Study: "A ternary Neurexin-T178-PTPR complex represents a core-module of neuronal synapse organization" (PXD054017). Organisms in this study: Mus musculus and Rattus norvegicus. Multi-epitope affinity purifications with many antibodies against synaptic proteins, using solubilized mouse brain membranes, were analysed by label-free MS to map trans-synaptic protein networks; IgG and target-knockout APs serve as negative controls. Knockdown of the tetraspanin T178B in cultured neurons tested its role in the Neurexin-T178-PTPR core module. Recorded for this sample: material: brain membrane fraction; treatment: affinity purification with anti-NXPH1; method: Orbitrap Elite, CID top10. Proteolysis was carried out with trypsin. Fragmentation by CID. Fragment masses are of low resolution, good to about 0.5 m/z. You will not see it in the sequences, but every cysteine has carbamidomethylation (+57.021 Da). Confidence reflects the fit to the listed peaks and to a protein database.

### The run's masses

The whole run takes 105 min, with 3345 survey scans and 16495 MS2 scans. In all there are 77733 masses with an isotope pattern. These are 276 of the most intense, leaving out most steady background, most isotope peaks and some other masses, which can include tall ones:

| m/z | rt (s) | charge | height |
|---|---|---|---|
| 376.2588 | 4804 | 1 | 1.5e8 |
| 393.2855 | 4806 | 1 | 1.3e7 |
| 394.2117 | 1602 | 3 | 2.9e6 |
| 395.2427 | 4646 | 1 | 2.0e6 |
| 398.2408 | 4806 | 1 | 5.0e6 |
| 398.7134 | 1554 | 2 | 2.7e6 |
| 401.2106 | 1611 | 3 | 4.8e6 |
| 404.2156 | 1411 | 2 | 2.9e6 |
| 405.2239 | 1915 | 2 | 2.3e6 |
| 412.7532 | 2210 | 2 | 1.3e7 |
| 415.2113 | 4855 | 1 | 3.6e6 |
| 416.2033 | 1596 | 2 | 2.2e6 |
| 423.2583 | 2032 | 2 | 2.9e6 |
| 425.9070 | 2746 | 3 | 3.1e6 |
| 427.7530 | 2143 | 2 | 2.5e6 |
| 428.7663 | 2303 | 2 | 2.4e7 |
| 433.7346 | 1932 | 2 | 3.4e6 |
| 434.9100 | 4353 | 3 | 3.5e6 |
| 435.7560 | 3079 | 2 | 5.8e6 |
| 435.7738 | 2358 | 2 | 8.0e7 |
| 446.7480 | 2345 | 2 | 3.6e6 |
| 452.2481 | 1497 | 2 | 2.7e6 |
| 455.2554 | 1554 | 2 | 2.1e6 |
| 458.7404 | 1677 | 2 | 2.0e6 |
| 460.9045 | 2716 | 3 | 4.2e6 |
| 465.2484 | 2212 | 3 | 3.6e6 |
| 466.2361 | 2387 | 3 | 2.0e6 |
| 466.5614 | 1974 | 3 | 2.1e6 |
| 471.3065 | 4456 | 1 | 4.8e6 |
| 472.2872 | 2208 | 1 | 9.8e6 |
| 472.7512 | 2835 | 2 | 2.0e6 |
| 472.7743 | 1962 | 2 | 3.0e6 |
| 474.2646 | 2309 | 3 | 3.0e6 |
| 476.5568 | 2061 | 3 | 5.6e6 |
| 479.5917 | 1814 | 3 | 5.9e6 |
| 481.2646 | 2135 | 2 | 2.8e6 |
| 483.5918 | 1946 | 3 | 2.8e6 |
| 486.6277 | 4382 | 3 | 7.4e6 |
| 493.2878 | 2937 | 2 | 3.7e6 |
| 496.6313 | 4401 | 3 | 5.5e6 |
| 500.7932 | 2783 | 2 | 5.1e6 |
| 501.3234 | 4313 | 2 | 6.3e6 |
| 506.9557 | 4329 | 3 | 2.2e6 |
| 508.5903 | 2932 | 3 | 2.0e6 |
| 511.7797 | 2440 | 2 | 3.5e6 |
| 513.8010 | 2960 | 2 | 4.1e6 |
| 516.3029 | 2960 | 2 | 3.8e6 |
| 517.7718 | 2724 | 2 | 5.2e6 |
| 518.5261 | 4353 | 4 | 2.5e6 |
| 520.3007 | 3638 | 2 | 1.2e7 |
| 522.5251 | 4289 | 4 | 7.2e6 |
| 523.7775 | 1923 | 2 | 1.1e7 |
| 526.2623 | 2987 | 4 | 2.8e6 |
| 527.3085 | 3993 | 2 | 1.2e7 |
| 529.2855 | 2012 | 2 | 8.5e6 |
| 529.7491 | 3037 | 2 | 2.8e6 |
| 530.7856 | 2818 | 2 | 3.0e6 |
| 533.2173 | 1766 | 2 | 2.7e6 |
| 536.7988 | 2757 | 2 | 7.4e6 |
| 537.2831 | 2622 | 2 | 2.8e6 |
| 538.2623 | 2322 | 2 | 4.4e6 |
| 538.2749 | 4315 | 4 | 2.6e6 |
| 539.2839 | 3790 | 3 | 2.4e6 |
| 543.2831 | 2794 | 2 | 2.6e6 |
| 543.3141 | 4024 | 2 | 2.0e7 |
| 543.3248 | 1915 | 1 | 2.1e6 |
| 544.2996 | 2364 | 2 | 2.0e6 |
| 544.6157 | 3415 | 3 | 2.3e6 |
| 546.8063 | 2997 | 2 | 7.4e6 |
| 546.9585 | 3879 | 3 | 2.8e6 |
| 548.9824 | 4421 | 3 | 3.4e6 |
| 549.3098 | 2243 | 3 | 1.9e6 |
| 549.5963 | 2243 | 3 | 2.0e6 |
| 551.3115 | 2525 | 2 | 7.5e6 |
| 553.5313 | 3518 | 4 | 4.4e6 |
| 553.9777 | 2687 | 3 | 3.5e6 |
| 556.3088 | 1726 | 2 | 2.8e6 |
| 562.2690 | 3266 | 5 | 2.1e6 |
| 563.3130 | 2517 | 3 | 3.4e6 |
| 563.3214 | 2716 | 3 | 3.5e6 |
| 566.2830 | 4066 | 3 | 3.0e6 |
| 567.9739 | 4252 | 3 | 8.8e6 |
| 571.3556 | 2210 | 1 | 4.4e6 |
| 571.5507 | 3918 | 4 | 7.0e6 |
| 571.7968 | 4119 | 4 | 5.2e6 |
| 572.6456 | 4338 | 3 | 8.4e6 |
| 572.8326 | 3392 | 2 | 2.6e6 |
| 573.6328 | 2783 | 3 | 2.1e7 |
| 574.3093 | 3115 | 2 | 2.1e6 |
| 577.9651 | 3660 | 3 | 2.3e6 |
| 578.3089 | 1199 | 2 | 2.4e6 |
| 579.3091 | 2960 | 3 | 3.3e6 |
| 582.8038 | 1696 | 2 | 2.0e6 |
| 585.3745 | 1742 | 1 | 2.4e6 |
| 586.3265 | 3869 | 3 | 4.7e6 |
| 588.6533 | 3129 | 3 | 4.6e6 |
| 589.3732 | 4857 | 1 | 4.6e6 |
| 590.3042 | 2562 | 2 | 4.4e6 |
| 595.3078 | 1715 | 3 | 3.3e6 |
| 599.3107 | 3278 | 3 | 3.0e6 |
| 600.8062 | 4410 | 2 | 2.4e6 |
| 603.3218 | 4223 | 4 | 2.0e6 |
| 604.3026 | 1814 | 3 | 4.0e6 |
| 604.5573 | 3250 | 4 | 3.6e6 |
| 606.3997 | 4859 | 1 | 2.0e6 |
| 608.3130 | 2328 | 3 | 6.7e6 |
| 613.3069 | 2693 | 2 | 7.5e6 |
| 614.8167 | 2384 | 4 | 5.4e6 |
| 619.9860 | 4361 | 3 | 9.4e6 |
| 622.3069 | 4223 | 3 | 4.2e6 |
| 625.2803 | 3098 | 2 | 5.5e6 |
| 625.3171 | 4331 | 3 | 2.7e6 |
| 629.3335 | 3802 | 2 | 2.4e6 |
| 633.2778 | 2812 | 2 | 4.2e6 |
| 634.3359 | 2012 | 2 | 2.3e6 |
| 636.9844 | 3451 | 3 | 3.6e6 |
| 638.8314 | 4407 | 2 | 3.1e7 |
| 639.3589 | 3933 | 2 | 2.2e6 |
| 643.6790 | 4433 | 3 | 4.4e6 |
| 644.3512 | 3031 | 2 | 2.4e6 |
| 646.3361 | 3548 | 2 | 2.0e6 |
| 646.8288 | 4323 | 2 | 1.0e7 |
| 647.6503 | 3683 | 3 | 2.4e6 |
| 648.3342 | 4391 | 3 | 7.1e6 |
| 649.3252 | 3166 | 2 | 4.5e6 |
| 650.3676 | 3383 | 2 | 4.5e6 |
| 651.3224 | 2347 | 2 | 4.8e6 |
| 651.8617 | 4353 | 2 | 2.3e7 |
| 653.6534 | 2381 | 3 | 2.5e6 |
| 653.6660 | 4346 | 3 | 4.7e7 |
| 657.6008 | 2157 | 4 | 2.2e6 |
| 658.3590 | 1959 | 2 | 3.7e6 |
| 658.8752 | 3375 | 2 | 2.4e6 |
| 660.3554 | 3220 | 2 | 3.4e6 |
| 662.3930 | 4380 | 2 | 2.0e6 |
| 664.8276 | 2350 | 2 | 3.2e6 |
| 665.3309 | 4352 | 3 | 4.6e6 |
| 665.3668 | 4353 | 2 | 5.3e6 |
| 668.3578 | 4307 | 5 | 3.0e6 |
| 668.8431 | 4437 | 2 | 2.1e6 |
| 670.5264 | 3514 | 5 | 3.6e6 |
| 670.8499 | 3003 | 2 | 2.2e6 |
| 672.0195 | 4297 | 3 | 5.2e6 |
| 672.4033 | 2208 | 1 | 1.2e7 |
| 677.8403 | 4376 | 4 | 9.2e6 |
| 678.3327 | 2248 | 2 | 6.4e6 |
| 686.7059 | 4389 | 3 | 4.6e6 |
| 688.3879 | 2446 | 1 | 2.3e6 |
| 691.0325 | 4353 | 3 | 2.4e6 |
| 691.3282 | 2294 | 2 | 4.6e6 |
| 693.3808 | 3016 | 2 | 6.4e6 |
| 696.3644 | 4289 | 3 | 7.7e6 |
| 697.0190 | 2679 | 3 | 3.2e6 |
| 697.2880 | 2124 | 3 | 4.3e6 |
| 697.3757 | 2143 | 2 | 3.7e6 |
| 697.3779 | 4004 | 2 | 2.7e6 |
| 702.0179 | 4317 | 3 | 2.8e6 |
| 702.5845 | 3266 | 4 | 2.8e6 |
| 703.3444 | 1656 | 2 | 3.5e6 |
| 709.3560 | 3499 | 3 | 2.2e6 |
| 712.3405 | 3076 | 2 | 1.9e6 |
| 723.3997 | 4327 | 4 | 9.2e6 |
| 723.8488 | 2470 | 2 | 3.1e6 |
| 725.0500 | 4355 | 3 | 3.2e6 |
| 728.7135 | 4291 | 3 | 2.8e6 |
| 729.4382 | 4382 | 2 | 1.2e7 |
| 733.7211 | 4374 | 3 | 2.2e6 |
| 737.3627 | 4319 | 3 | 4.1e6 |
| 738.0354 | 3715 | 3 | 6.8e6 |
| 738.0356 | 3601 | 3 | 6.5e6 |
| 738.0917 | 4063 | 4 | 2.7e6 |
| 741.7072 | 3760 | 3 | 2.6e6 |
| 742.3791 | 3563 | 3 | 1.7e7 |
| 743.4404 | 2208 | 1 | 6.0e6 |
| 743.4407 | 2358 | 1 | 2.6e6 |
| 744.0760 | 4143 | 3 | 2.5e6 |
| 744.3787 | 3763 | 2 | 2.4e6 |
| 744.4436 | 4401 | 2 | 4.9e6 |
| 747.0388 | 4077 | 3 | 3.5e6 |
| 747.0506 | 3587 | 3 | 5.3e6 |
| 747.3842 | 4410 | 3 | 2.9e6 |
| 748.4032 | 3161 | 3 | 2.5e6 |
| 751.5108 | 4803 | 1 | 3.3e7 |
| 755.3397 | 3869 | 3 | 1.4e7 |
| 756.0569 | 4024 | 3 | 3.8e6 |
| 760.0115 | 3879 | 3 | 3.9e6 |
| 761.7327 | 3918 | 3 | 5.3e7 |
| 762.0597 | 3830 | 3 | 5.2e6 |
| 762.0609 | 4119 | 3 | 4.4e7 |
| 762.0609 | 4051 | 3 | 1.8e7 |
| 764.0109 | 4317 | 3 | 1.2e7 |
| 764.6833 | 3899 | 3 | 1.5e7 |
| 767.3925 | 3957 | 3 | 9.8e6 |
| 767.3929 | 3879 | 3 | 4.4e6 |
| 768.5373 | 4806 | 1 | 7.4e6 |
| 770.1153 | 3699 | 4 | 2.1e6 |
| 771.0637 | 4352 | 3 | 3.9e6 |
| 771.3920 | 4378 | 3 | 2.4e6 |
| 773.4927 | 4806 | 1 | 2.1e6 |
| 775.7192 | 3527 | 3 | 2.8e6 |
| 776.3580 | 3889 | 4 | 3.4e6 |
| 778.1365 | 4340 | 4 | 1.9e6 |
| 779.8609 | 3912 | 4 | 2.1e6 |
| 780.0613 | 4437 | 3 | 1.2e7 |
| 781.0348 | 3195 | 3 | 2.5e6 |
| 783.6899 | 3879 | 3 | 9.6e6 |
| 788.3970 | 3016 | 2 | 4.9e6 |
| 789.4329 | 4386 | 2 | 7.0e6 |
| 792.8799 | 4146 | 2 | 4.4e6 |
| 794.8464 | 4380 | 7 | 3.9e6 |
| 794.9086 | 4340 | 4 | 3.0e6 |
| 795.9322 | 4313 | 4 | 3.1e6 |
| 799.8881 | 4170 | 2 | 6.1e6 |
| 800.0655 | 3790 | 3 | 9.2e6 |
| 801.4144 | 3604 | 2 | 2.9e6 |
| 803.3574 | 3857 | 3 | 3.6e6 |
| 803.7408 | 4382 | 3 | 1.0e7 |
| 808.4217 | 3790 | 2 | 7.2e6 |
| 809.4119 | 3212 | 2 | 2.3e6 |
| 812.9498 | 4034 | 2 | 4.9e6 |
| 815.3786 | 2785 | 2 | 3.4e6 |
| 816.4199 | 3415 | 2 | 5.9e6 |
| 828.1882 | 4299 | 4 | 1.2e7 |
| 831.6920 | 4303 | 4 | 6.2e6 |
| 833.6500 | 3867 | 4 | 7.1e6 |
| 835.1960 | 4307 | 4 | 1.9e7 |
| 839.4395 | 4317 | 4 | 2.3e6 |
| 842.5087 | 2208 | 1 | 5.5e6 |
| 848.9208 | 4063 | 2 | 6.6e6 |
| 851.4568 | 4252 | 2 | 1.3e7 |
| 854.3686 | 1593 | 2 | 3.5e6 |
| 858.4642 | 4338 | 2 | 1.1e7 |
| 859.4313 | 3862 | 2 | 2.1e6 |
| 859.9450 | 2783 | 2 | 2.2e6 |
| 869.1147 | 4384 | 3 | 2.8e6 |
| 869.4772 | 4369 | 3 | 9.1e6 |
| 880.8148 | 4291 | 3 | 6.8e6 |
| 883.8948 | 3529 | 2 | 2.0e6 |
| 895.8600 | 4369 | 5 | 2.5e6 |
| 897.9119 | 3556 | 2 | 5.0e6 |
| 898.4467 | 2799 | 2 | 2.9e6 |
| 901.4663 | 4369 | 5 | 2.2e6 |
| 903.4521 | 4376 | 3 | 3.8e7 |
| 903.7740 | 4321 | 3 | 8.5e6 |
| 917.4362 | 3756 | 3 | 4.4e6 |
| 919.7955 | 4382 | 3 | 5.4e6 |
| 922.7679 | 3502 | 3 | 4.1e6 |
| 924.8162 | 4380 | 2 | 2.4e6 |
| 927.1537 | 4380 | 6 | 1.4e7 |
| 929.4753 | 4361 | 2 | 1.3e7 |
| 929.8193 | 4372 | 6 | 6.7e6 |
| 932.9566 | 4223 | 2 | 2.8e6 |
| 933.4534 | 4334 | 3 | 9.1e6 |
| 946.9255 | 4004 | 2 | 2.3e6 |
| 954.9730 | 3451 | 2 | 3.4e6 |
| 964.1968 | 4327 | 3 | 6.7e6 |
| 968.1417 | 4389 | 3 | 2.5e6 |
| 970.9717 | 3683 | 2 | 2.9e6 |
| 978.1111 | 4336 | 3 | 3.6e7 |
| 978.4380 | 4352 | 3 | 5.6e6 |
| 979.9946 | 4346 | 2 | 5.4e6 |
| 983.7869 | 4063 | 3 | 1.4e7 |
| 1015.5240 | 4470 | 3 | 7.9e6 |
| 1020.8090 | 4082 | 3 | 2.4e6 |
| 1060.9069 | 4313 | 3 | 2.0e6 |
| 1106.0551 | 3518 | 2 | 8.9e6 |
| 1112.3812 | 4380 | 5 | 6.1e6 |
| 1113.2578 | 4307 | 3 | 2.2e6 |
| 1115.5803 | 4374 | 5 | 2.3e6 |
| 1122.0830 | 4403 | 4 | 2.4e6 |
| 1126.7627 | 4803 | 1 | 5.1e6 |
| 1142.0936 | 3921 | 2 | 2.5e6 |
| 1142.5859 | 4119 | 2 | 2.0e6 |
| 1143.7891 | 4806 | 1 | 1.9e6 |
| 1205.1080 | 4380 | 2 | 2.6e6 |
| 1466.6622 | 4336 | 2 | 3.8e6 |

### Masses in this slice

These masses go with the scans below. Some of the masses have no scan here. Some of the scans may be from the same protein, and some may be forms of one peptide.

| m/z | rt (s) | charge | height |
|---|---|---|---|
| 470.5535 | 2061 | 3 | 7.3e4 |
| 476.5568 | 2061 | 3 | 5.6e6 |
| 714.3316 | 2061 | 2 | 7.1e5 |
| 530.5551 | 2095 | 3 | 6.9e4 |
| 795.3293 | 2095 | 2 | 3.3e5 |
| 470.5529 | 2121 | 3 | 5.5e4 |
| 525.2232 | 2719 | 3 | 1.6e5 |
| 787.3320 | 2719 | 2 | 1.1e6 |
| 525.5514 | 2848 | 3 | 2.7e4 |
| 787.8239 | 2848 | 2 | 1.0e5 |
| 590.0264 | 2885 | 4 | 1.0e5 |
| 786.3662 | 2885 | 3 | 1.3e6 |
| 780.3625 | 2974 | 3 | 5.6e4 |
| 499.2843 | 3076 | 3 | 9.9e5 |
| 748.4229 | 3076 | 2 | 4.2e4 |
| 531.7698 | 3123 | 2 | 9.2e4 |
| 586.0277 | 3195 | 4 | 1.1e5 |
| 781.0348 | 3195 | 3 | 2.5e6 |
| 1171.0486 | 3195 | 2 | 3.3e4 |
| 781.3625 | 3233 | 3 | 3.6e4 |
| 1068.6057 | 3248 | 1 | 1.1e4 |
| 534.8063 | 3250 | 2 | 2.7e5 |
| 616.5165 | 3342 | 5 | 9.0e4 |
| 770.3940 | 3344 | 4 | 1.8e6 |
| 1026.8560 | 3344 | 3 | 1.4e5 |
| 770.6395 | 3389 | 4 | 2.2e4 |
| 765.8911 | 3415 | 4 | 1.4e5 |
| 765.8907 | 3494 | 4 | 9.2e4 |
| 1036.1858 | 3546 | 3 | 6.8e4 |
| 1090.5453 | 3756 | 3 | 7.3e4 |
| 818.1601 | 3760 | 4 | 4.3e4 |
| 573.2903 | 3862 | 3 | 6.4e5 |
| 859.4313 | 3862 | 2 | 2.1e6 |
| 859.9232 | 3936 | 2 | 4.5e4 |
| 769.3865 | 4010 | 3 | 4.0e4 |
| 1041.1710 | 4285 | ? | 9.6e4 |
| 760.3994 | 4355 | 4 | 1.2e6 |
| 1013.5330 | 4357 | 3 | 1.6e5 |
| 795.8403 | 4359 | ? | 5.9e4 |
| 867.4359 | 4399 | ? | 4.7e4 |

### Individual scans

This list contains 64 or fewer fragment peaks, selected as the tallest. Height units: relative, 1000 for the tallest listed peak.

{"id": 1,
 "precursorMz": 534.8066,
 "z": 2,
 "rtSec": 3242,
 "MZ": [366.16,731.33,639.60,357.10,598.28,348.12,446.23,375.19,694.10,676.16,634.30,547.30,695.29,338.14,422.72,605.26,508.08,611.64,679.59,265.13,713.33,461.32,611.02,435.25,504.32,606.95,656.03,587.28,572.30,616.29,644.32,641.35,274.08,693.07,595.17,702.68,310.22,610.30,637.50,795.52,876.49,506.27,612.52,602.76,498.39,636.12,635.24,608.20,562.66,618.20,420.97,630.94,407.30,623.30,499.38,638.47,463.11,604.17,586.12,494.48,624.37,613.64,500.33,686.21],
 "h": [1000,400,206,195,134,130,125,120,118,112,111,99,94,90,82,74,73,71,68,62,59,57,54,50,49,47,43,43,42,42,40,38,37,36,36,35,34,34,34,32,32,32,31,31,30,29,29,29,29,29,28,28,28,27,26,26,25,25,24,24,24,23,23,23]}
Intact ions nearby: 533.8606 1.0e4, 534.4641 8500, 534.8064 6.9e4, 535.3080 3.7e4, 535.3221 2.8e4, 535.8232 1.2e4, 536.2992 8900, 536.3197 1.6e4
Marked peaks: 310.22 a3 | 338.14 b3 | 357.10 y3-H2O or y7-H2O++ | 366.16 y7++ | 375.19 y3 | 407.30 a4 | 422.72 y8++ | 435.25 b4 | 446.23 y4 | 504.32 b5-H2O | 547.30 y5 | 605.26 b6-H2O | 616.29 y6-H2O | 623.30 b6 | 634.30 y6 | 635.24 y6 iso1 | 713.33 y7-H2O | 731.33 y7 | 795.52 b8 | 876.49 b9-H2O
Proposed sequence: [-17.0265]-QLLPSTATVR
Certainty: 0.99
Competing matches: none in contention

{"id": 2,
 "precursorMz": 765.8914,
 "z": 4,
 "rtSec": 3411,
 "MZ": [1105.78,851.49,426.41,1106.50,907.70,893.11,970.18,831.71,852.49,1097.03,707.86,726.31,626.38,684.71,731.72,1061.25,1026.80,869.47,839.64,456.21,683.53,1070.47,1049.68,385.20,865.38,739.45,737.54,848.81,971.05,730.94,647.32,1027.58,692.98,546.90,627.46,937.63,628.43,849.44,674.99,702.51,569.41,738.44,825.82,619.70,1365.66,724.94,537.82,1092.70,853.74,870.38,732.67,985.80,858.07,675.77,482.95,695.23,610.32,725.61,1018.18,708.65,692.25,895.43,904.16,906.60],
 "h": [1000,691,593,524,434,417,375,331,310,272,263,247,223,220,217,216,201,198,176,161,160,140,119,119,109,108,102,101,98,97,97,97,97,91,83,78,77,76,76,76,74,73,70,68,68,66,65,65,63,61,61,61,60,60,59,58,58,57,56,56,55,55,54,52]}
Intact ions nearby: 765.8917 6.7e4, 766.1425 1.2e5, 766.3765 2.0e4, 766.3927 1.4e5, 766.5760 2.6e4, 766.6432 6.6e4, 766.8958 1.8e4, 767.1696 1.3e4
Marked peaks: no ion series assigned
Proposed sequence: unknown

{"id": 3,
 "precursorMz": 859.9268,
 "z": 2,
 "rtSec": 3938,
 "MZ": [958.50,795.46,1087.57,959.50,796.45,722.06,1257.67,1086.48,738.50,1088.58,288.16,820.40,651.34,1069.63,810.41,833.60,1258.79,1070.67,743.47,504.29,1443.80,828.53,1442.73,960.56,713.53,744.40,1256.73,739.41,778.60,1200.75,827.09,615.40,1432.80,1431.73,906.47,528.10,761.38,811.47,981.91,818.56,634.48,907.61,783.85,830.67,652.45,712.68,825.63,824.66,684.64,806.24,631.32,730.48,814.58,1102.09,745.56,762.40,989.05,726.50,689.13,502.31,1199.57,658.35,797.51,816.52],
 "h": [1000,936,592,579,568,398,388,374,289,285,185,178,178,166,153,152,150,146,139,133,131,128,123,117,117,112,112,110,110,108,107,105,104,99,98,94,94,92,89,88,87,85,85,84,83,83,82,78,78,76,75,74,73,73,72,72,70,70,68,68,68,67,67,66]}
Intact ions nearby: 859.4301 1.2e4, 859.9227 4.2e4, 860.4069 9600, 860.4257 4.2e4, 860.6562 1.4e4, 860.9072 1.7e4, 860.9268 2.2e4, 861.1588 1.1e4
Marked peaks: 288.16 y2 | 502.31 b5-NH3 | 504.29 y4 | 615.40 b6-NH3 | 651.34 y5 | 652.45 y5 iso1 | 722.06 y13++ | 738.50 y6 | 739.41 y6 iso1 | 743.47 b7-H2O | 761.38 b7 | 778.60 y14++ | 795.46 y7 | 796.45 y7 iso1 | 906.47 b8-H2O | 958.50 y8 | 959.50 y8 iso1 | 1087.57 y9 | 1088.58 y9 iso1 | 1200.75 y10 | 1257.67 y11 | 1258.79 y11 iso1 | 1431.73 b13 | 1432.80 b13 iso1 | 1442.73 y13 | 1443.80 y13 iso1
Proposed sequence: YLGQGLQ[+0.9840]YGSFTDLR
Certainty: 0.75
Competing matches: YLGQ[+0.9840]GLQYGSFTDLR, probability 0.20
Positional isomers that this scan does not fully resolve.

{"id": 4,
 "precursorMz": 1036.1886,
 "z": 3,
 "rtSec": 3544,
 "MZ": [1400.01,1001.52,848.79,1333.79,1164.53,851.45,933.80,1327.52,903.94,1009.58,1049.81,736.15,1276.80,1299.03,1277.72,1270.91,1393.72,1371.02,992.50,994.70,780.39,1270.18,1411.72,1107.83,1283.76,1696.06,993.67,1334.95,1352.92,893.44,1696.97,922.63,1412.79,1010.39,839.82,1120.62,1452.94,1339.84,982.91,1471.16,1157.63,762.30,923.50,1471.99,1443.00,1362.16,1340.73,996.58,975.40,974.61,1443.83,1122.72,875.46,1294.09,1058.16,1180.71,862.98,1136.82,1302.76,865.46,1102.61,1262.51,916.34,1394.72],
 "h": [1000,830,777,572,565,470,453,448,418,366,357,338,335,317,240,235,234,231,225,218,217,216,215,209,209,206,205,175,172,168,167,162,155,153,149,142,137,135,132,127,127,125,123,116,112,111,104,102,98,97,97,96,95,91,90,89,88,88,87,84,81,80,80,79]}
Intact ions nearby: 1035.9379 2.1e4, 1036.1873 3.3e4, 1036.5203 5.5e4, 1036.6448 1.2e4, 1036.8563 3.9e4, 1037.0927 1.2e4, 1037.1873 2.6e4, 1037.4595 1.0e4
Marked peaks: 736.15 y15++ | 762.30 b9-H2O | 780.39 b9 | 848.79 y17++ | 851.45 y8 | 865.46 a10 | 875.46 b10-H2O | 893.44 b10 | 916.34 b18++ | 922.63 y9 | 992.50 b11 | 1009.58 y10 | 1010.39 y10 iso1 | 1049.81 b21++ | 1058.16 y20++ | 1102.61 b12-H2O | 1107.83 y21++ | 1120.62 b12 | 1122.72 y11 | 1164.53 y22++ | 1276.80 y13 | 1277.72 y13 iso1 | 1283.76 b13 | 1299.03 y25++ | 1327.52 y26++ | 1333.79 y14 | 1334.95 y14 iso1 | 1352.92 b28-H2O++ | 1371.02 y27++ | 1393.72 b14-H2O | 1411.72 b14 | 1412.79 b14 iso1 | 1443.00 y29++ | 1471.16 y30++ | 1696.06 y17 | 1696.97 y17 iso1
Proposed sequence: [+27.9949]-HGSGSGGPDLVQYQPQHGPGLSAPQGLAPLR
Certainty: 0.45
Competing matches: HGS[+27.9949]GSGGPDLVQYQPQHGPGLSAPQGLAPLR, probability 0.10; HGSGS[+27.9949]GGPDLVQYQPQHGPGLSAPQGLAPLR, probability 0.10
Positional isomers that this scan does not fully resolve.

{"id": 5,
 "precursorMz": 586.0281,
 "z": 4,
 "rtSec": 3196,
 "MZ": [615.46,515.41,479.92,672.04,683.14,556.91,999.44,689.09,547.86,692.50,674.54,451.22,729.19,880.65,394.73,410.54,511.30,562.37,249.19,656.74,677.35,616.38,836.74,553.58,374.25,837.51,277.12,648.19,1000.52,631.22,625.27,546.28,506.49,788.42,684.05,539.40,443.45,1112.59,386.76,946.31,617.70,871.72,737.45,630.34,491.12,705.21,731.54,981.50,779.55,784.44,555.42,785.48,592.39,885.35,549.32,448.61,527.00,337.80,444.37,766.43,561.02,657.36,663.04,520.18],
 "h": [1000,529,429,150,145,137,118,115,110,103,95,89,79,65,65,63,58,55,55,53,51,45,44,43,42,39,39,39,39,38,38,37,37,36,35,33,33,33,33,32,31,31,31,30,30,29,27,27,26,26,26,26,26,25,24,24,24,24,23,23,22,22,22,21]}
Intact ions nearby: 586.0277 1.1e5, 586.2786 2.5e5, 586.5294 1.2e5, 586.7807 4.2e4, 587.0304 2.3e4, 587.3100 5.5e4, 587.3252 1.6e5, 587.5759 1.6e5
Marked peaks: 249.19 a2 | 277.12 b2 | 374.25 y3 | 451.22 b4 | 479.92 y8++ | 511.30 y4 | 515.41 y9++ | 547.86 b10-H2O++ | 556.91 b10++ | 592.39 b11++ | 615.46 y11++ | 672.04 y12++ | 674.54 y5 | 683.14 y19-H2O+++ or b13-H2O++ | 689.09 y19+++ | 692.50 b13++ | 779.55 y14++ | 784.44 b7 | 788.42 y6 | 885.35 b8 | 999.44 b9 | 1000.52 b9 iso1 | 1112.59 b10
Proposed sequence: LYSSMSDTNLAEAGLNYHAQR
Certainty: 0.99
Competing matches: none in contention

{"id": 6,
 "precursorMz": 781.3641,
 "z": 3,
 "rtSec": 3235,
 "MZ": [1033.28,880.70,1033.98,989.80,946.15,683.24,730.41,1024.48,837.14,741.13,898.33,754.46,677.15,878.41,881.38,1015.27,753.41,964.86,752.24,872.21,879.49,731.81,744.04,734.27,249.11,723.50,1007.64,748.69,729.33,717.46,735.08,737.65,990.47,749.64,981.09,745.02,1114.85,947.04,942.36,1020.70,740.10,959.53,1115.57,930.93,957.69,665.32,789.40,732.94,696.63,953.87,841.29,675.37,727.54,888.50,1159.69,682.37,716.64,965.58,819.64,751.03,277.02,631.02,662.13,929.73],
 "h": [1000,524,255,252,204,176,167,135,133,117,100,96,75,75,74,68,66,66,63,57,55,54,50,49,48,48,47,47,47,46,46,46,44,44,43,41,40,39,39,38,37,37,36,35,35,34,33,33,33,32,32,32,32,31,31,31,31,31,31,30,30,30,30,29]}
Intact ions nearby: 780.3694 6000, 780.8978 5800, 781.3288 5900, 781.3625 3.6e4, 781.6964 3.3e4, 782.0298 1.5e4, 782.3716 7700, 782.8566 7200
Marked peaks: 249.11 a2 | 277.02 b2 | 675.37 y5 | 683.24 b13-H2O++ | 729.33 y13++ | 789.40 y6 | 837.14 y15++ | 880.70 y16++ | 946.15 y17++ | 959.53 y8 | 989.80 y18++ | 1024.48 y19-H2O++ | 1033.28 y19++ | 1159.69 y10
Proposed sequence: LYSSMSDTNLAEAGLNYHAQ[+0.9840]R
Certainty: 0.50
Competing matches: LYSSMSDTNLAEAGLN[+0.9840]YHAQR, probability 0.35
Positional isomers that this scan does not fully resolve.

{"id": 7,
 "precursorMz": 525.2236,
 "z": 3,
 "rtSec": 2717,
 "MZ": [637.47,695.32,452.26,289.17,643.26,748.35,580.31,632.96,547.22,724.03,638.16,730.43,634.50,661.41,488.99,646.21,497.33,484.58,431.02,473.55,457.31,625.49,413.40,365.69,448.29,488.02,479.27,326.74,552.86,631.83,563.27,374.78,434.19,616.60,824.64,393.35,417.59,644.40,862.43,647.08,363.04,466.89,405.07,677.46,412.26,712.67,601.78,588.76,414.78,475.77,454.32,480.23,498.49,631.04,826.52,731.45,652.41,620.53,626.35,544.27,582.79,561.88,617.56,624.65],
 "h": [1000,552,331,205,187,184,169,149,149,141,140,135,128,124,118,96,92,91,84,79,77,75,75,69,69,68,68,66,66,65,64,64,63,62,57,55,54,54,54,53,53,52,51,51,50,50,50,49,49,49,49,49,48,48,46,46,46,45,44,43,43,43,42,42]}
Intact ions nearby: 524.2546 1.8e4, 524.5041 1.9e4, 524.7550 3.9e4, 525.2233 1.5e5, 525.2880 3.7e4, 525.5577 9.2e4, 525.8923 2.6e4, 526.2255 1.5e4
Marked peaks: 289.17 y3 | 363.04 b3 | 452.26 y4 | 457.31 y8++ | 488.99 b9-H2O++ | 547.22 b5 | 563.27 y5-NH3 | 580.31 y5 | 632.96 y12-H2O++ | 634.50 b11-H2O++ | 643.26 b6-H2O or b11++ | 661.41 b6 | 695.32 y6 | 748.35 b7
Proposed sequence: MCAALNSMDQYGGR
Certainty: 0.99
Competing matches: none in contention

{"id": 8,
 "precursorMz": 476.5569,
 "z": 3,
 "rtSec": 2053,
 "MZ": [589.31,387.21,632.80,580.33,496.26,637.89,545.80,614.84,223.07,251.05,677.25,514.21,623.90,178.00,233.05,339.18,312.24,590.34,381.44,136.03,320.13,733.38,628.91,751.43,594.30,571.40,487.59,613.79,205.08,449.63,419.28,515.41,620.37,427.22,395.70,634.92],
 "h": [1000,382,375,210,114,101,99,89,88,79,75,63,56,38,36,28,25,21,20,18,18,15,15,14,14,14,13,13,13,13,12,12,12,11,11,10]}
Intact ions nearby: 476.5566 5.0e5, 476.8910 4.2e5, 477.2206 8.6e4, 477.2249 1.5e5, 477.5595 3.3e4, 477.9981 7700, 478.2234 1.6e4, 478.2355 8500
Marked peaks: 223.07 a2 | 233.05 b2-H2O | 251.05 b2 | 312.24 y2 | 339.18 y5++ | 514.21 y4 | 515.41 y4 iso1 | 545.80 y9++ | 580.33 y10-H2O++ | 589.31 y10++ | 623.90 y11-H2O++ | 632.80 y11++ | 677.25 y5
Proposed sequence: YSSVSNIYSDHR
Certainty: 0.99
Competing matches: none in contention

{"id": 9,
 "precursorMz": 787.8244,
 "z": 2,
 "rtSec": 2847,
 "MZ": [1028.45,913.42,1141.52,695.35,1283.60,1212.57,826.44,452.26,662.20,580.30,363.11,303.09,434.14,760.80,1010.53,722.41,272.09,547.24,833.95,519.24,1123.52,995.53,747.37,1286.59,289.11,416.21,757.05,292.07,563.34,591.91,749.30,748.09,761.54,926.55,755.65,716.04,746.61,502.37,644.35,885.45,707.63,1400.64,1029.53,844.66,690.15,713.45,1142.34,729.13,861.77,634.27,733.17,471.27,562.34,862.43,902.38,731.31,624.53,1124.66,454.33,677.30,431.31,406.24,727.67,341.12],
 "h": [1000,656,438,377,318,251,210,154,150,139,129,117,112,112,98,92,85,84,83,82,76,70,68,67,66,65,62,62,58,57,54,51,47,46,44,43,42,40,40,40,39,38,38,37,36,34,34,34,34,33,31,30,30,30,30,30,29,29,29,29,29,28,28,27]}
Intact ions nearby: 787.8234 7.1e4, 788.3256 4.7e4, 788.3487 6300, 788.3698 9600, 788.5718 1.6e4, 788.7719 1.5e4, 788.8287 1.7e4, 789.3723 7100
Against scan 7, this peptide measures about 0.99 Da heavier. The peaks in common include that scan's b3, b5, y3, y4, y5 and y6.
Marked peaks: 272.09 y3-NH3 | 289.11 y3 | 292.07 b2 | 363.11 b3 | 406.24 a4 | 416.21 b4-H2O | 434.14 b4 | 452.26 y4 | 519.24 a5 | 547.24 b5 | 563.34 y5-NH3 | 580.30 y5 | 634.27 a6 | 644.35 b6-H2O | 662.20 b6 | 677.30 y6-H2O | 695.35 y6 | 722.41 y13++ | 731.31 b7-H2O | 749.30 b7 | 826.44 y7 | 862.43 b8-H2O | 913.42 y8 | 995.53 b9 | 1028.45 y9 | 1029.53 y9 iso1 | 1141.52 y10 | 1142.34 y10 iso1 | 1212.57 y11 | 1283.60 y12 | 1286.59 b11 | 1400.64 b13
Proposed sequence: MCAALN[+0.9840]SMDQYGGR
Certainty: 0.99
Competing matches: none in contention

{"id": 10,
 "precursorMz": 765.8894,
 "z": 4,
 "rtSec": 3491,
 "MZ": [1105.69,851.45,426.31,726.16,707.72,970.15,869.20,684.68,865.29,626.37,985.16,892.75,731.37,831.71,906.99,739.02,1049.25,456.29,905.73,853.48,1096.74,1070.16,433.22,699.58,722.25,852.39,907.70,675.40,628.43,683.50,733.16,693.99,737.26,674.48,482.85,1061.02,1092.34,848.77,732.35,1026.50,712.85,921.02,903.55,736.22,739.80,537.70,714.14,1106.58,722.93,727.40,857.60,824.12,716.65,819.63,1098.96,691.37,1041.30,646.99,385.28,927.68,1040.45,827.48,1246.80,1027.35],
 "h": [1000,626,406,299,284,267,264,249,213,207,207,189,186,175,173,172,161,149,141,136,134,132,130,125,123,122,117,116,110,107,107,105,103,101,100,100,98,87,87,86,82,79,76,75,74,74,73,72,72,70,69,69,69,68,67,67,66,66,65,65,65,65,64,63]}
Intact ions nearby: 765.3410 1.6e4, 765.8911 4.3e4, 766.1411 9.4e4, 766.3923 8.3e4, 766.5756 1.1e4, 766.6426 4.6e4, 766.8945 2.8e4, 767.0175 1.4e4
Marked peaks: no ion series assigned
Proposed sequence: no reliable match

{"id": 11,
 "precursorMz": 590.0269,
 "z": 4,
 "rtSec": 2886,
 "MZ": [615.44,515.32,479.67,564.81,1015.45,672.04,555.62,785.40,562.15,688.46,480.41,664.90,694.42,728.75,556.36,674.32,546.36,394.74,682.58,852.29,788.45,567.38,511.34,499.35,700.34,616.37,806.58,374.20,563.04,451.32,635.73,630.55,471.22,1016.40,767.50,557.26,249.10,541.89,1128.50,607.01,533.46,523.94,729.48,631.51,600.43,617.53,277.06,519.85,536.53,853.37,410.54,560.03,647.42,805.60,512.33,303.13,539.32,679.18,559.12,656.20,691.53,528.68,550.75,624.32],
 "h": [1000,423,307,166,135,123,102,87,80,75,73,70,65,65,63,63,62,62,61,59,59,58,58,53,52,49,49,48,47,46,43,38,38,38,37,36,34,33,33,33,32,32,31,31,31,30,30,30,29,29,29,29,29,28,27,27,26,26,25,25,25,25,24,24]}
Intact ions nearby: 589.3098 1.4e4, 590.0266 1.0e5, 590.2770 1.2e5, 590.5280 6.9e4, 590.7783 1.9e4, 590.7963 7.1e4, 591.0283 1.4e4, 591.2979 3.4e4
Compared with scan 5, the neutral mass is about 16.00 Da heavier. Shared peaks include scan 5's y3, y4, y5, y6, y8++, y9++, y11++ and y12++. Moved by the same mass, divided by the ion's charge: scan 5's b9 to 1015.45, b10 to 1128.50, b10++ to 564.81.
Marked peaks: 277.06 b2 | 303.13 y2 | 374.20 y3 | 479.67 y8++ | 511.34 y4 | 515.32 y9++ | 555.62 b10-H2O++ | 564.81 b10++ | 615.44 y11++ | 672.04 y12++ | 674.32 y5 | 785.40 b15++ | 788.45 y6 | 1015.45 b9 | 1016.40 b9 iso1 | 1128.50 b10
Proposed sequence: LYSSM[+15.9949]SDTNLAEAGLNYHAQR
Certainty: 0.99
Competing matches: none in contention

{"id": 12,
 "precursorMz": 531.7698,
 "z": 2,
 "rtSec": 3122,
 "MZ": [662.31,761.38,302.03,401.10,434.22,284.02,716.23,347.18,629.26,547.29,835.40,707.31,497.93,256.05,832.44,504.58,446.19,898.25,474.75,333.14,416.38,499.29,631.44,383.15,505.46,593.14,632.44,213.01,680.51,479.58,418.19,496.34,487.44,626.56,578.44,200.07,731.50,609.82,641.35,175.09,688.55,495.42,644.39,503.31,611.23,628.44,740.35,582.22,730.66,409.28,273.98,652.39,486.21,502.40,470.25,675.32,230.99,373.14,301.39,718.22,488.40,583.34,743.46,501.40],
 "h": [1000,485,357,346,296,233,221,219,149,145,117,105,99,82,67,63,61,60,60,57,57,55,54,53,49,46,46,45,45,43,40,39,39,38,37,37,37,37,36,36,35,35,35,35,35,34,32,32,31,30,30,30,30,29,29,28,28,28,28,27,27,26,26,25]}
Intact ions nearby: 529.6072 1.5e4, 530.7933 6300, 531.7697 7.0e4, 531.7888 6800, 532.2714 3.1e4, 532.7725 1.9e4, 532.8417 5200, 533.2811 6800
Marked peaks: 213.01 b2-H2O | 230.99 b2 | 284.02 b3-H2O | 302.03 b3 | 347.18 y3 | 373.14 a4 | 383.15 b4-H2O | 401.10 b4 | 434.22 y4 | 547.29 y5 | 611.23 b6-H2O | 629.26 b6 | 644.39 y6-H2O | 662.31 y6 | 716.23 b7 | 743.46 y7-H2O | 761.38 y7 | 832.44 y8
Proposed sequence: [+27.9949]-DSAVDLSSLK
Certainty: 0.80
Competing matches: DS[+27.9949]AVDLSSLK, probability 0.10
Positional isomers that this scan does not fully resolve.

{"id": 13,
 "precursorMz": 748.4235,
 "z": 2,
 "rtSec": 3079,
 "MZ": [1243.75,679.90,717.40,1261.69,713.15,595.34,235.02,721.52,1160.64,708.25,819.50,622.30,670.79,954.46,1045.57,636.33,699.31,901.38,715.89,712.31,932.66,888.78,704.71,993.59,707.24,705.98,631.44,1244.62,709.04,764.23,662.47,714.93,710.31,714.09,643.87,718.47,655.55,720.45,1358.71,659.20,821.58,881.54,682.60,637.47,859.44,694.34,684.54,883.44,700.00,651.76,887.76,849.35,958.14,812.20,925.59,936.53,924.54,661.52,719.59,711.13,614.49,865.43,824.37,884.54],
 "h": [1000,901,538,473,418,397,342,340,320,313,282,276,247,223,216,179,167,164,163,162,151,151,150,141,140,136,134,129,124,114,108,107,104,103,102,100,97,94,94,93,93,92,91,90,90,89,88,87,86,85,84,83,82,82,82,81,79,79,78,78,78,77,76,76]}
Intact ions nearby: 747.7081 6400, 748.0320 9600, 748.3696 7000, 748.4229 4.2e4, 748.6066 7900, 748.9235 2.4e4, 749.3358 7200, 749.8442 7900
Marked peaks: 235.02 b2 | 595.34 y5 | 631.44 y11++ | 661.52 b12++ | 679.90 y12++ | 764.23 b7 | 819.50 y7 | 883.44 b8-H2O | 901.38 b8 | 932.66 y8 | 1045.57 y9 | 1160.64 y10 | 1261.69 y11 | 1358.71 y12
Proposed sequence: HPTDLLSHPLPLR
Certainty: 0.99
Competing matches: none in contention

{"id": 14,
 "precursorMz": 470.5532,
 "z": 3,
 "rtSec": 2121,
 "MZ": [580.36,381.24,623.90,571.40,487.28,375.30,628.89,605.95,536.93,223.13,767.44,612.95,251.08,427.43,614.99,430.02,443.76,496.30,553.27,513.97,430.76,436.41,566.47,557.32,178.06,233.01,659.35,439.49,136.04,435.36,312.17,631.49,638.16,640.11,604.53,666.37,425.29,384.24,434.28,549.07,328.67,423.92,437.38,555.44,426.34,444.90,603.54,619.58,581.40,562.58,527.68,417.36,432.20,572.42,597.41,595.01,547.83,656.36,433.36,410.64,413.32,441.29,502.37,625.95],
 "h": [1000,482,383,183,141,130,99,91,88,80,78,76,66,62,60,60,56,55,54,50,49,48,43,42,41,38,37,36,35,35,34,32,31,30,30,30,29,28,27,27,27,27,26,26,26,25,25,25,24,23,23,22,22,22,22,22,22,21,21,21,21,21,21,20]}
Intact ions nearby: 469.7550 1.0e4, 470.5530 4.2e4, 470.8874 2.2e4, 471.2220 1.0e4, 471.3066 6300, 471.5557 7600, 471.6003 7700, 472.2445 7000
Compared with scan 8, this peptide measures about 18.01 Da lighter. Shared peaks include scan 8's b2 and y2. Shifted by that mass, divided by the ion's charge: that scan's y5 to 659.35, y9++ to 536.93, y10++ to 580.36, y11++ to 623.90.
Marked peaks: 223.13 a2 | 251.08 b2 | 312.17 y2 | 487.28 y8++ | 536.93 y9++ | 571.40 y10-H2O++ | 580.36 y10++ | 623.90 y11++ | 659.35 y5
Proposed sequence: YSSVSNIYS[-18.0106]DHR
Certainty: 0.70
Competing matches: YSSVSNIYSD[-18.0106]HR, probability 0.15
Positional isomers that this scan does not fully resolve.

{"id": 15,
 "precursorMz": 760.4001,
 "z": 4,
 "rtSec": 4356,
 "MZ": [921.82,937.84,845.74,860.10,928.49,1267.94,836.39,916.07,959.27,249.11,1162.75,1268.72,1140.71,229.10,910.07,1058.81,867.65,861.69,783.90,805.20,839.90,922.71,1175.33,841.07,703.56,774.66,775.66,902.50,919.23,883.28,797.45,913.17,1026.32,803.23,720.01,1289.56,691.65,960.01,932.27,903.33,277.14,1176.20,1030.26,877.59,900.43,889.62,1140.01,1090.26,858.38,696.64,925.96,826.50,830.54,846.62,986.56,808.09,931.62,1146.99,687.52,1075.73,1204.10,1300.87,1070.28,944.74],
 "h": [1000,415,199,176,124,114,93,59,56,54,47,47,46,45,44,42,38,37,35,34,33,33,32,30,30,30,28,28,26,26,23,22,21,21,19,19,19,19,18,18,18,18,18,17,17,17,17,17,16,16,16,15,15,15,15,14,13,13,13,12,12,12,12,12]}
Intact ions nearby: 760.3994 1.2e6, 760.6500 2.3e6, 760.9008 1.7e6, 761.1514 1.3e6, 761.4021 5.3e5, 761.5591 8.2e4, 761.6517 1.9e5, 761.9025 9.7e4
Marked peaks: 229.10 y2 | 249.11 a2 | 803.23 y21+++ | 805.20 y14++ | 860.10 y23+++ | 910.07 b16-H2O++ | 913.17 y16++ | 919.23 b16++ | 921.82 y25+++ | 937.84 b25+++ | 1058.81 y19++
Proposed sequence: YLGQGLQYGSFTDLRHPTDLLSHPLPL
Certainty: 0.99
Competing matches: none in contention

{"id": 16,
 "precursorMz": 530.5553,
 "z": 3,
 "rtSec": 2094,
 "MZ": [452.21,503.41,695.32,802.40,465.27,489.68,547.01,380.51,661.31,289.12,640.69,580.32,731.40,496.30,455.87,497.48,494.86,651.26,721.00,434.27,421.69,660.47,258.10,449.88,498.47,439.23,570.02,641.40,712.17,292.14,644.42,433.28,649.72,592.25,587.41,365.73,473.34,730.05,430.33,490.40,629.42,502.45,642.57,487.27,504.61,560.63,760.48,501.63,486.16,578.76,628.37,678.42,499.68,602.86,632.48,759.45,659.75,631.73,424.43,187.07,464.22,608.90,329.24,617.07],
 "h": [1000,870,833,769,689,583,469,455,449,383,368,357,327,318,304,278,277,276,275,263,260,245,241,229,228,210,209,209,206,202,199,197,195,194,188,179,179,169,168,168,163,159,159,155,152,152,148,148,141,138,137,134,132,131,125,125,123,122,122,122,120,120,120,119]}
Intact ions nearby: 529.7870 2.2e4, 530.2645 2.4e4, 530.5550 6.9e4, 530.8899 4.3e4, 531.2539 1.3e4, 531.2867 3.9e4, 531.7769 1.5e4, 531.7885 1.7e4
Relative to scan 7, this peptide measures about 16.00 Da heavier. Recurring here: that scan's b6, y3, y4, y5 and y6. Shifted by that mass, divided by the ion's charge: that scan's y8++ to 465.27.
Marked peaks: 289.12 y3 | 292.14 b2 | 421.69 y7++ | 434.27 y4-H2O or b4 | 452.21 y4 | 465.27 y8++ | 578.76 y10++ | 580.32 y5 | 649.72 y12++ | 651.26 b11++ | 661.31 b6 | 695.32 y6 | 730.05 y13++
Proposed sequence: MCAALNSM[+15.9949]DQYGGR
Certainty: 0.99
Competing matches: none in contention

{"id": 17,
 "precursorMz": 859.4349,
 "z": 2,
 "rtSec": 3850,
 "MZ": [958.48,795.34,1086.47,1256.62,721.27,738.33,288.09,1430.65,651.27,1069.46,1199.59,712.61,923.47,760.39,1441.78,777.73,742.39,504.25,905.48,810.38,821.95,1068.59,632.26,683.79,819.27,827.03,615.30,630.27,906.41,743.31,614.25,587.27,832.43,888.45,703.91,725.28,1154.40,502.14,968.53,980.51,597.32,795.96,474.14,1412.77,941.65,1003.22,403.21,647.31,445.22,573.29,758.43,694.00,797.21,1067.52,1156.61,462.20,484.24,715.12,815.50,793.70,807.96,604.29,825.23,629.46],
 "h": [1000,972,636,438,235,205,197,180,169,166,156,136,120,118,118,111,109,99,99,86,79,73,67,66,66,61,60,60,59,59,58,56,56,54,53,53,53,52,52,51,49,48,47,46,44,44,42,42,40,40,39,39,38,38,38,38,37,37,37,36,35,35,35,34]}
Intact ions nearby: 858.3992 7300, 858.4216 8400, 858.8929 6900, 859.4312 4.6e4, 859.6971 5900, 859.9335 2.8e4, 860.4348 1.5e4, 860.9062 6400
Marked peaks: 288.09 y2 | 403.21 y3 | 445.22 b4-NH3 | 462.20 b4 | 502.14 b5-NH3 | 504.25 y4 | 604.29 a6 | 614.25 b6-H2O | 615.30 b6-NH3 | 632.26 b6 | 651.27 y5 | 712.61 y13-H2O++ | 721.27 y13++ or y6-NH3 | 738.33 y6 | 742.39 b7-H2O | 760.39 b7 | 777.73 y14++ | 795.34 y7 | 905.48 b8-H2O | 923.47 b8 | 958.48 y8 | 980.51 b9 | 1067.52 b10 | 1069.46 y9-NH3 | 1086.47 y9 | 1199.59 y10 | 1256.62 y11 | 1412.77 b13-H2O | 1430.65 b13 | 1441.78 y13
Proposed sequence: YLGQGLQYGSFTDLR
Certainty: 0.99
Competing matches: none in contention

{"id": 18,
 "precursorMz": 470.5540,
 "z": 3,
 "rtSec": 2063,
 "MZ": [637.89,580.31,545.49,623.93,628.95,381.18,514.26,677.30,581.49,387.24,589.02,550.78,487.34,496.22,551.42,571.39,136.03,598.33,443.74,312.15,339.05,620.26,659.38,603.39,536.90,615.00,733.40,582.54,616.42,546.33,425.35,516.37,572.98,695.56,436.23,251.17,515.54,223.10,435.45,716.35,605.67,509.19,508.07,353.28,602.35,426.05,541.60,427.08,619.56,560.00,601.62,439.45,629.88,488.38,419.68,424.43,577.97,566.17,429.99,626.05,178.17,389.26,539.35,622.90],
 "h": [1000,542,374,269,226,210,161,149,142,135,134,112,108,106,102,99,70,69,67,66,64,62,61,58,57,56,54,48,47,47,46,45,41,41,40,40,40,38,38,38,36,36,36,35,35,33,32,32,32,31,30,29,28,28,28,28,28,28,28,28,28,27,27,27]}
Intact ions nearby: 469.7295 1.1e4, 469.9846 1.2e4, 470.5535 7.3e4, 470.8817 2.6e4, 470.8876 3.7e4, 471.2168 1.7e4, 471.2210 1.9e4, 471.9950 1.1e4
Relative to scan 8, this peptide measures about 18.01 Da lighter. Recurring here: scan 8's b2, y2, y4 and y5. Shifted by that mass, divided by the ion's charge: scan 8's y10++ to 580.31, y11++ to 623.93.
Marked peaks: 223.10 a2 | 251.17 b2 | 312.15 y2 | 487.34 y8++ | 496.22 y4-H2O | 514.26 y4 | 571.39 y10-H2O++ | 580.31 y10++ | 620.26 b6 | 623.93 y11++ | 677.30 y5 | 733.40 b7
Proposed sequence: YSSVS[-18.0106]NIYSDHR
Certainty: 0.60
Competing matches: YSS[-18.0106]VSNIYSDHR, probability 0.25
Positional isomers that this scan does not fully resolve.

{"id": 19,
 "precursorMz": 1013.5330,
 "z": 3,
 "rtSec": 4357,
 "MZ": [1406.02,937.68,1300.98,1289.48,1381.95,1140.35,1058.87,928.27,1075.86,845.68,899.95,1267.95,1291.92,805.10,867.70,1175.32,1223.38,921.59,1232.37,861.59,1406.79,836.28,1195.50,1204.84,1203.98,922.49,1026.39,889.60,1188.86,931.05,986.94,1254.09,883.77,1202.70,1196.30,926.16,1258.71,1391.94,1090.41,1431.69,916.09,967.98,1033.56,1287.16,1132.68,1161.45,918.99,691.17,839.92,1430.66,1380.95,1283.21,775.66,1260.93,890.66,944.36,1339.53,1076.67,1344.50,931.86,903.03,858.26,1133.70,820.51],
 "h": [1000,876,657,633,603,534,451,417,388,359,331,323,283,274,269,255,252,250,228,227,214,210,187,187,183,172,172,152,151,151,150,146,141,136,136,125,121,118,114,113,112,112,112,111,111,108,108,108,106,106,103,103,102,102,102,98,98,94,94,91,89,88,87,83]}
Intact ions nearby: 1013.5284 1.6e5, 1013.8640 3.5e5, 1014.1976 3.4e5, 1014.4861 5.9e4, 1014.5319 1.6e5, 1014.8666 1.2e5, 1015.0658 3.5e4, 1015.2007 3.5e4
Same neutral mass as scan 15, in a different charge state and at about the same time. Shared peaks include scan 15's b16++, b25+++, y14++ and y19++.
Marked peaks: 805.10 y14++ | 889.60 y8 | 890.66 y8 iso1 | 899.95 b24+++ | 918.99 b16++ | 937.68 b25+++ | 1058.87 y19++ | 1075.86 b19++ | 1140.35 y20++ | 1188.86 b21++ | 1202.70 y11 | 1232.37 b22++ | 1260.93 y22++ | 1289.48 y23++ | 1300.98 b23++ | 1381.95 y25++ | 1406.02 b25++ | 1430.66 b13 | 1431.69 b13 iso1
Proposed sequence: YLGQGLQYGSFTDLRHPTDLLSHPLPL
Certainty: 0.99
Competing matches: none in contention

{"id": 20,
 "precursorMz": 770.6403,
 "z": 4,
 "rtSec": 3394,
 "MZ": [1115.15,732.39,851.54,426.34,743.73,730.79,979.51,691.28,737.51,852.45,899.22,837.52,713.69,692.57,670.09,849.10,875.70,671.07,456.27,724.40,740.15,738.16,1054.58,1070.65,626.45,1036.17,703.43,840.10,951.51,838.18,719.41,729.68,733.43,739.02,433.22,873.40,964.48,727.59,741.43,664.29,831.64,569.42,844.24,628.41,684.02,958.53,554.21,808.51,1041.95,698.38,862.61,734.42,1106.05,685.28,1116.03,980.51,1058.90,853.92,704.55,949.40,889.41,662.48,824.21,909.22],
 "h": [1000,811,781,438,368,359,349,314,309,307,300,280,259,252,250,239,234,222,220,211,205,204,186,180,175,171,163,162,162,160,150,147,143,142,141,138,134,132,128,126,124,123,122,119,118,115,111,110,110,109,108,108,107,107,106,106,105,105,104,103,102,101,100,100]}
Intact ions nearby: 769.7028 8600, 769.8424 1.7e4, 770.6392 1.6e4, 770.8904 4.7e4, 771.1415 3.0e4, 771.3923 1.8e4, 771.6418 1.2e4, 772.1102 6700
Marked peaks: 426.34 b5 or y8++ | 433.22 b10++ | 456.27 y4 | 569.42 y5 | 626.45 y6 | 691.28 b21+++ | 692.57 b14++ | 743.73 b23+++ | 849.10 y17++ | 851.54 y8 | 852.45 y8 iso1 | 964.48 b11 | 979.51 b20++ | 1036.17 b21++ | 1058.90 y20++ | 1115.15 b23++
Proposed sequence: HGSGSGGPDLVQYQPQ[+0.9840]HGPGLSAPQGLAPLR
Certainty: 0.50
Competing matches: HGSGSGGPDLVQYQ[+0.9840]PQHGPGLSAPQGLAPLR, probability 0.15; HGSGSGGPDLVQ[+0.9840]YQPQHGPGLSAPQGLAPLR, probability 0.05
Positional isomers that this scan does not fully resolve.

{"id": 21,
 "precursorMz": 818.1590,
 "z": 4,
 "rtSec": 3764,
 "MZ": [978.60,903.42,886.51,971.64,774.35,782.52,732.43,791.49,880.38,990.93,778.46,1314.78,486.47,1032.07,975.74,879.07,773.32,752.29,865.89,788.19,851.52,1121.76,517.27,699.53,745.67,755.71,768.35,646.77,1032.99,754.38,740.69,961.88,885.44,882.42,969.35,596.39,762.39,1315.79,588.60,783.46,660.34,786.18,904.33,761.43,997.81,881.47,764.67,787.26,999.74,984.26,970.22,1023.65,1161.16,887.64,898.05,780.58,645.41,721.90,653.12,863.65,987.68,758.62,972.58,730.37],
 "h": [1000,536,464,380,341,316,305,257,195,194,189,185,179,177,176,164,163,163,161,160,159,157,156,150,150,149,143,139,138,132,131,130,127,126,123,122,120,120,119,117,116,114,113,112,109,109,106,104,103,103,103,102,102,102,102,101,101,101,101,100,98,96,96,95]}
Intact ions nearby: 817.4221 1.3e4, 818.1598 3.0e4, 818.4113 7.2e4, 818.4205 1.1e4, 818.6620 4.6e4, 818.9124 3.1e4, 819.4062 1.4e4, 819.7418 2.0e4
Marked peaks: 486.47 y10++ | 517.27 y5 | 645.41 y6 | 732.43 y7 | 885.44 b9-H2O | 886.51 y18++ | 903.42 b9 | 904.33 b9 iso1 | 971.64 y10 | 972.58 y10 iso1 | 978.60 y20++ | 1121.76 b22++ | 1314.78 b13 | 1315.79 b13 iso1
Proposed sequence: SGLLGNPTYPEGQPSPGNLAQYGPAASQATAVR
Certainty: 0.90
Competing matches: none in contention

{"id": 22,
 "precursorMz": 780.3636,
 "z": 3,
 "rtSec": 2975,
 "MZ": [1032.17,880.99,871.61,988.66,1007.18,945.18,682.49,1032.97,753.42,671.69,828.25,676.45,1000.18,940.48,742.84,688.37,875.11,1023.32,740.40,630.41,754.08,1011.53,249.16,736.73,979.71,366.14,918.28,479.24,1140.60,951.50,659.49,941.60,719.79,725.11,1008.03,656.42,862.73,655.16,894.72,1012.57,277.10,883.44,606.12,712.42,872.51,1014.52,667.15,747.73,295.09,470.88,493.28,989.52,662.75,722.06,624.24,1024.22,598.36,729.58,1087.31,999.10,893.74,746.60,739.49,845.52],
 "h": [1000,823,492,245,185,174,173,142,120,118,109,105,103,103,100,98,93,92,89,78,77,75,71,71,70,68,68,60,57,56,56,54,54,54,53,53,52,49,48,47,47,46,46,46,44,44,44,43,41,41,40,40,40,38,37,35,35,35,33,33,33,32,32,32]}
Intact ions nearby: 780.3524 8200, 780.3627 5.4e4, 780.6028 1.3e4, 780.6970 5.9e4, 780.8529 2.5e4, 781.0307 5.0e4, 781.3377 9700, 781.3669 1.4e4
Marked peaks: no ion series assigned
Proposed sequence: none found

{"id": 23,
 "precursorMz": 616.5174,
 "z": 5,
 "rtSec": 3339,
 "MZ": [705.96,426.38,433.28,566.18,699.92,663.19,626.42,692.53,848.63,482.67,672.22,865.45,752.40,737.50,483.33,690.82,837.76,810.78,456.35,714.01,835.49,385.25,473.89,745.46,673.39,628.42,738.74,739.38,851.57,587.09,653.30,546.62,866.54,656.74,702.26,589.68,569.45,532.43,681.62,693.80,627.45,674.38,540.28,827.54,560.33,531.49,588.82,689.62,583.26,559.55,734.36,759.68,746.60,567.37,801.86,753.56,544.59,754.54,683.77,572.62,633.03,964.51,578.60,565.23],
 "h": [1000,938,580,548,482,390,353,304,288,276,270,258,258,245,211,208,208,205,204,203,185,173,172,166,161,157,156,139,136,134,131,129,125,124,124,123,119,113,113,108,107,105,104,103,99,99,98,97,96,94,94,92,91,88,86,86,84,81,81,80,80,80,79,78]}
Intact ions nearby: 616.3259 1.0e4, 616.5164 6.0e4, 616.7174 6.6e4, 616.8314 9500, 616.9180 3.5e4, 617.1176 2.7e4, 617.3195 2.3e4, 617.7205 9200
Marked peaks: 385.25 y3 | 426.38 b5 or y8++ | 433.28 b10++ | 456.35 y4 | 540.28 b7 | 566.18 y17+++ | 569.45 y5 | 626.42 y6 | 627.45 y6 iso1 | 663.19 y19+++ | 692.53 b14++ | 705.96 y20+++ | 734.36 b9-H2O | 752.40 b9 | 753.56 b9 iso1 | 754.54 y7 | 848.63 y17++ | 851.57 y8 | 865.45 b10 | 866.54 b10 iso1 | 964.51 b11
Proposed sequence: HGSGSGGPDLVQYQPQHGPGLSAPQGLAPLR
Certainty: 0.99
Competing matches: none in contention

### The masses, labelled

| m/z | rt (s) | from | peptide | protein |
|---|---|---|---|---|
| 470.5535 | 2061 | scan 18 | YSSVS[-18.0106]NIYSDHR (site uncertain) | Bsn |
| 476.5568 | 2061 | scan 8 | YSSVSNIYSDHR | Bsn |
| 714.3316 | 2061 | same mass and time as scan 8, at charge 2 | YSSVSNIYSDHR | Bsn |
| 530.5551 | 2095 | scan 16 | MCAALNSM[+15.9949]DQYGGR | Bsn |
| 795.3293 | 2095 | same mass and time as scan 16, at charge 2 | MCAALNSM[+15.9949]DQYGGR | Bsn |
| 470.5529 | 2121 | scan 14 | YSSVSNIYS[-18.0106]DHR (site uncertain) | Bsn |
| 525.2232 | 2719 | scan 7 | MCAALNSMDQYGGR | Bsn |
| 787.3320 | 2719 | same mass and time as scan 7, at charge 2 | MCAALNSMDQYGGR | Bsn |
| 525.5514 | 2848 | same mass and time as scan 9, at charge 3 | MCAALN[+0.9840]SMDQYGGR | Bsn |
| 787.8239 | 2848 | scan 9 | MCAALN[+0.9840]SMDQYGGR | Bsn |
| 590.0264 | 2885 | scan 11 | LYSSM[+15.9949]SDTNLAEAGLNYHAQR | Bsn |
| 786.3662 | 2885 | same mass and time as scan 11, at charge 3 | LYSSM[+15.9949]SDTNLAEAGLNYHAQR | Bsn |
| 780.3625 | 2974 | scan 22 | not assigned | - |
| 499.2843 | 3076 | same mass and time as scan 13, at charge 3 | HPTDLLSHPLPLR | Bsn |
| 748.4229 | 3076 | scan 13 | HPTDLLSHPLPLR | Bsn |
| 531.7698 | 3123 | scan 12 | [+27.9949]-DSAVDLSSLK (site uncertain) | Bsn |
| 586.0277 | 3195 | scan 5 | LYSSMSDTNLAEAGLNYHAQR | Bsn |
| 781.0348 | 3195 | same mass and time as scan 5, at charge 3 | LYSSMSDTNLAEAGLNYHAQR | Bsn |
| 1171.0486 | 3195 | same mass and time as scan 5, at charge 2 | LYSSMSDTNLAEAGLNYHAQR | Bsn |
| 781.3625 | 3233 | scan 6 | LYSSMSDTNLAEAGLNYHAQ[+0.9840]R (site uncertain) | Bsn |
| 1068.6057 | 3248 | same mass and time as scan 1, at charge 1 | [-17.0265]-QLLPSTATVR | Bsn |
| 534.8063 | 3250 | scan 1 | [-17.0265]-QLLPSTATVR | Bsn |
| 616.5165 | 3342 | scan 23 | HGSGSGGPDLVQYQPQHGPGLSAPQGLAPLR | Bsn |
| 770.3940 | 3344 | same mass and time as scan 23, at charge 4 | HGSGSGGPDLVQYQPQHGPGLSAPQGLAPLR | Bsn |
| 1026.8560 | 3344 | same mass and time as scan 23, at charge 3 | HGSGSGGPDLVQYQPQHGPGLSAPQGLAPLR | Bsn |
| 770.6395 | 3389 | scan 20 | HGSGSGGPDLVQYQPQ[+0.9840]HGPGLSAPQGLAPLR (uncertain) | Bsn, if the peptide is right |
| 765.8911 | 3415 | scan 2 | not assigned | - |
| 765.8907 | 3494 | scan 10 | not assigned | - |
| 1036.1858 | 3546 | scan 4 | [+27.9949]-HGSGSGGPDLVQYQPQHGPGLSAPQGLAPLR (only a guess) | Bsn, if the peptide is right |
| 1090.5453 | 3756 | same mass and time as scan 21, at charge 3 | SGLLGNPTYPEGQPSPGNLAQYGPAASQATAVR | Bsn |
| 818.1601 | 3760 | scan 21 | SGLLGNPTYPEGQPSPGNLAQYGPAASQATAVR | Bsn |
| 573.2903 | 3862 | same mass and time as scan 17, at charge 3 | YLGQGLQYGSFTDLR | Bsn |
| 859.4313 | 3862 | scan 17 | YLGQGLQYGSFTDLR | Bsn |
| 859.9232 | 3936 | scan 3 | YLGQGLQ[+0.9840]YGSFTDLR (site uncertain) | Bsn |
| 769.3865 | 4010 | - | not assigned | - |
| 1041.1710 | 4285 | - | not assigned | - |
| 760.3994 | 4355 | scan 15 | YLGQGLQYGSFTDLRHPTDLLSHPLPL | Bsn |
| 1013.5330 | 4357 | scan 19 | YLGQGLQYGSFTDLRHPTDLLSHPLPL | Bsn |
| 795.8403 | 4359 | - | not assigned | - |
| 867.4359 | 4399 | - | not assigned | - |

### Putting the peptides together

- Scans 1, 3, 5, 6, 7, 8, 9, 11, 12, 13, 14, 15, 16, 17, 18, 19, 21 and 23: 10 peptides of Protein bassoon (Bsn, O88737). These scans cover residues 1985-2005, 2016-2025, 2037-2064, 2066-2077 and 2106-2193 of its 3942 residues. Scans 4 and 20 may belong here too.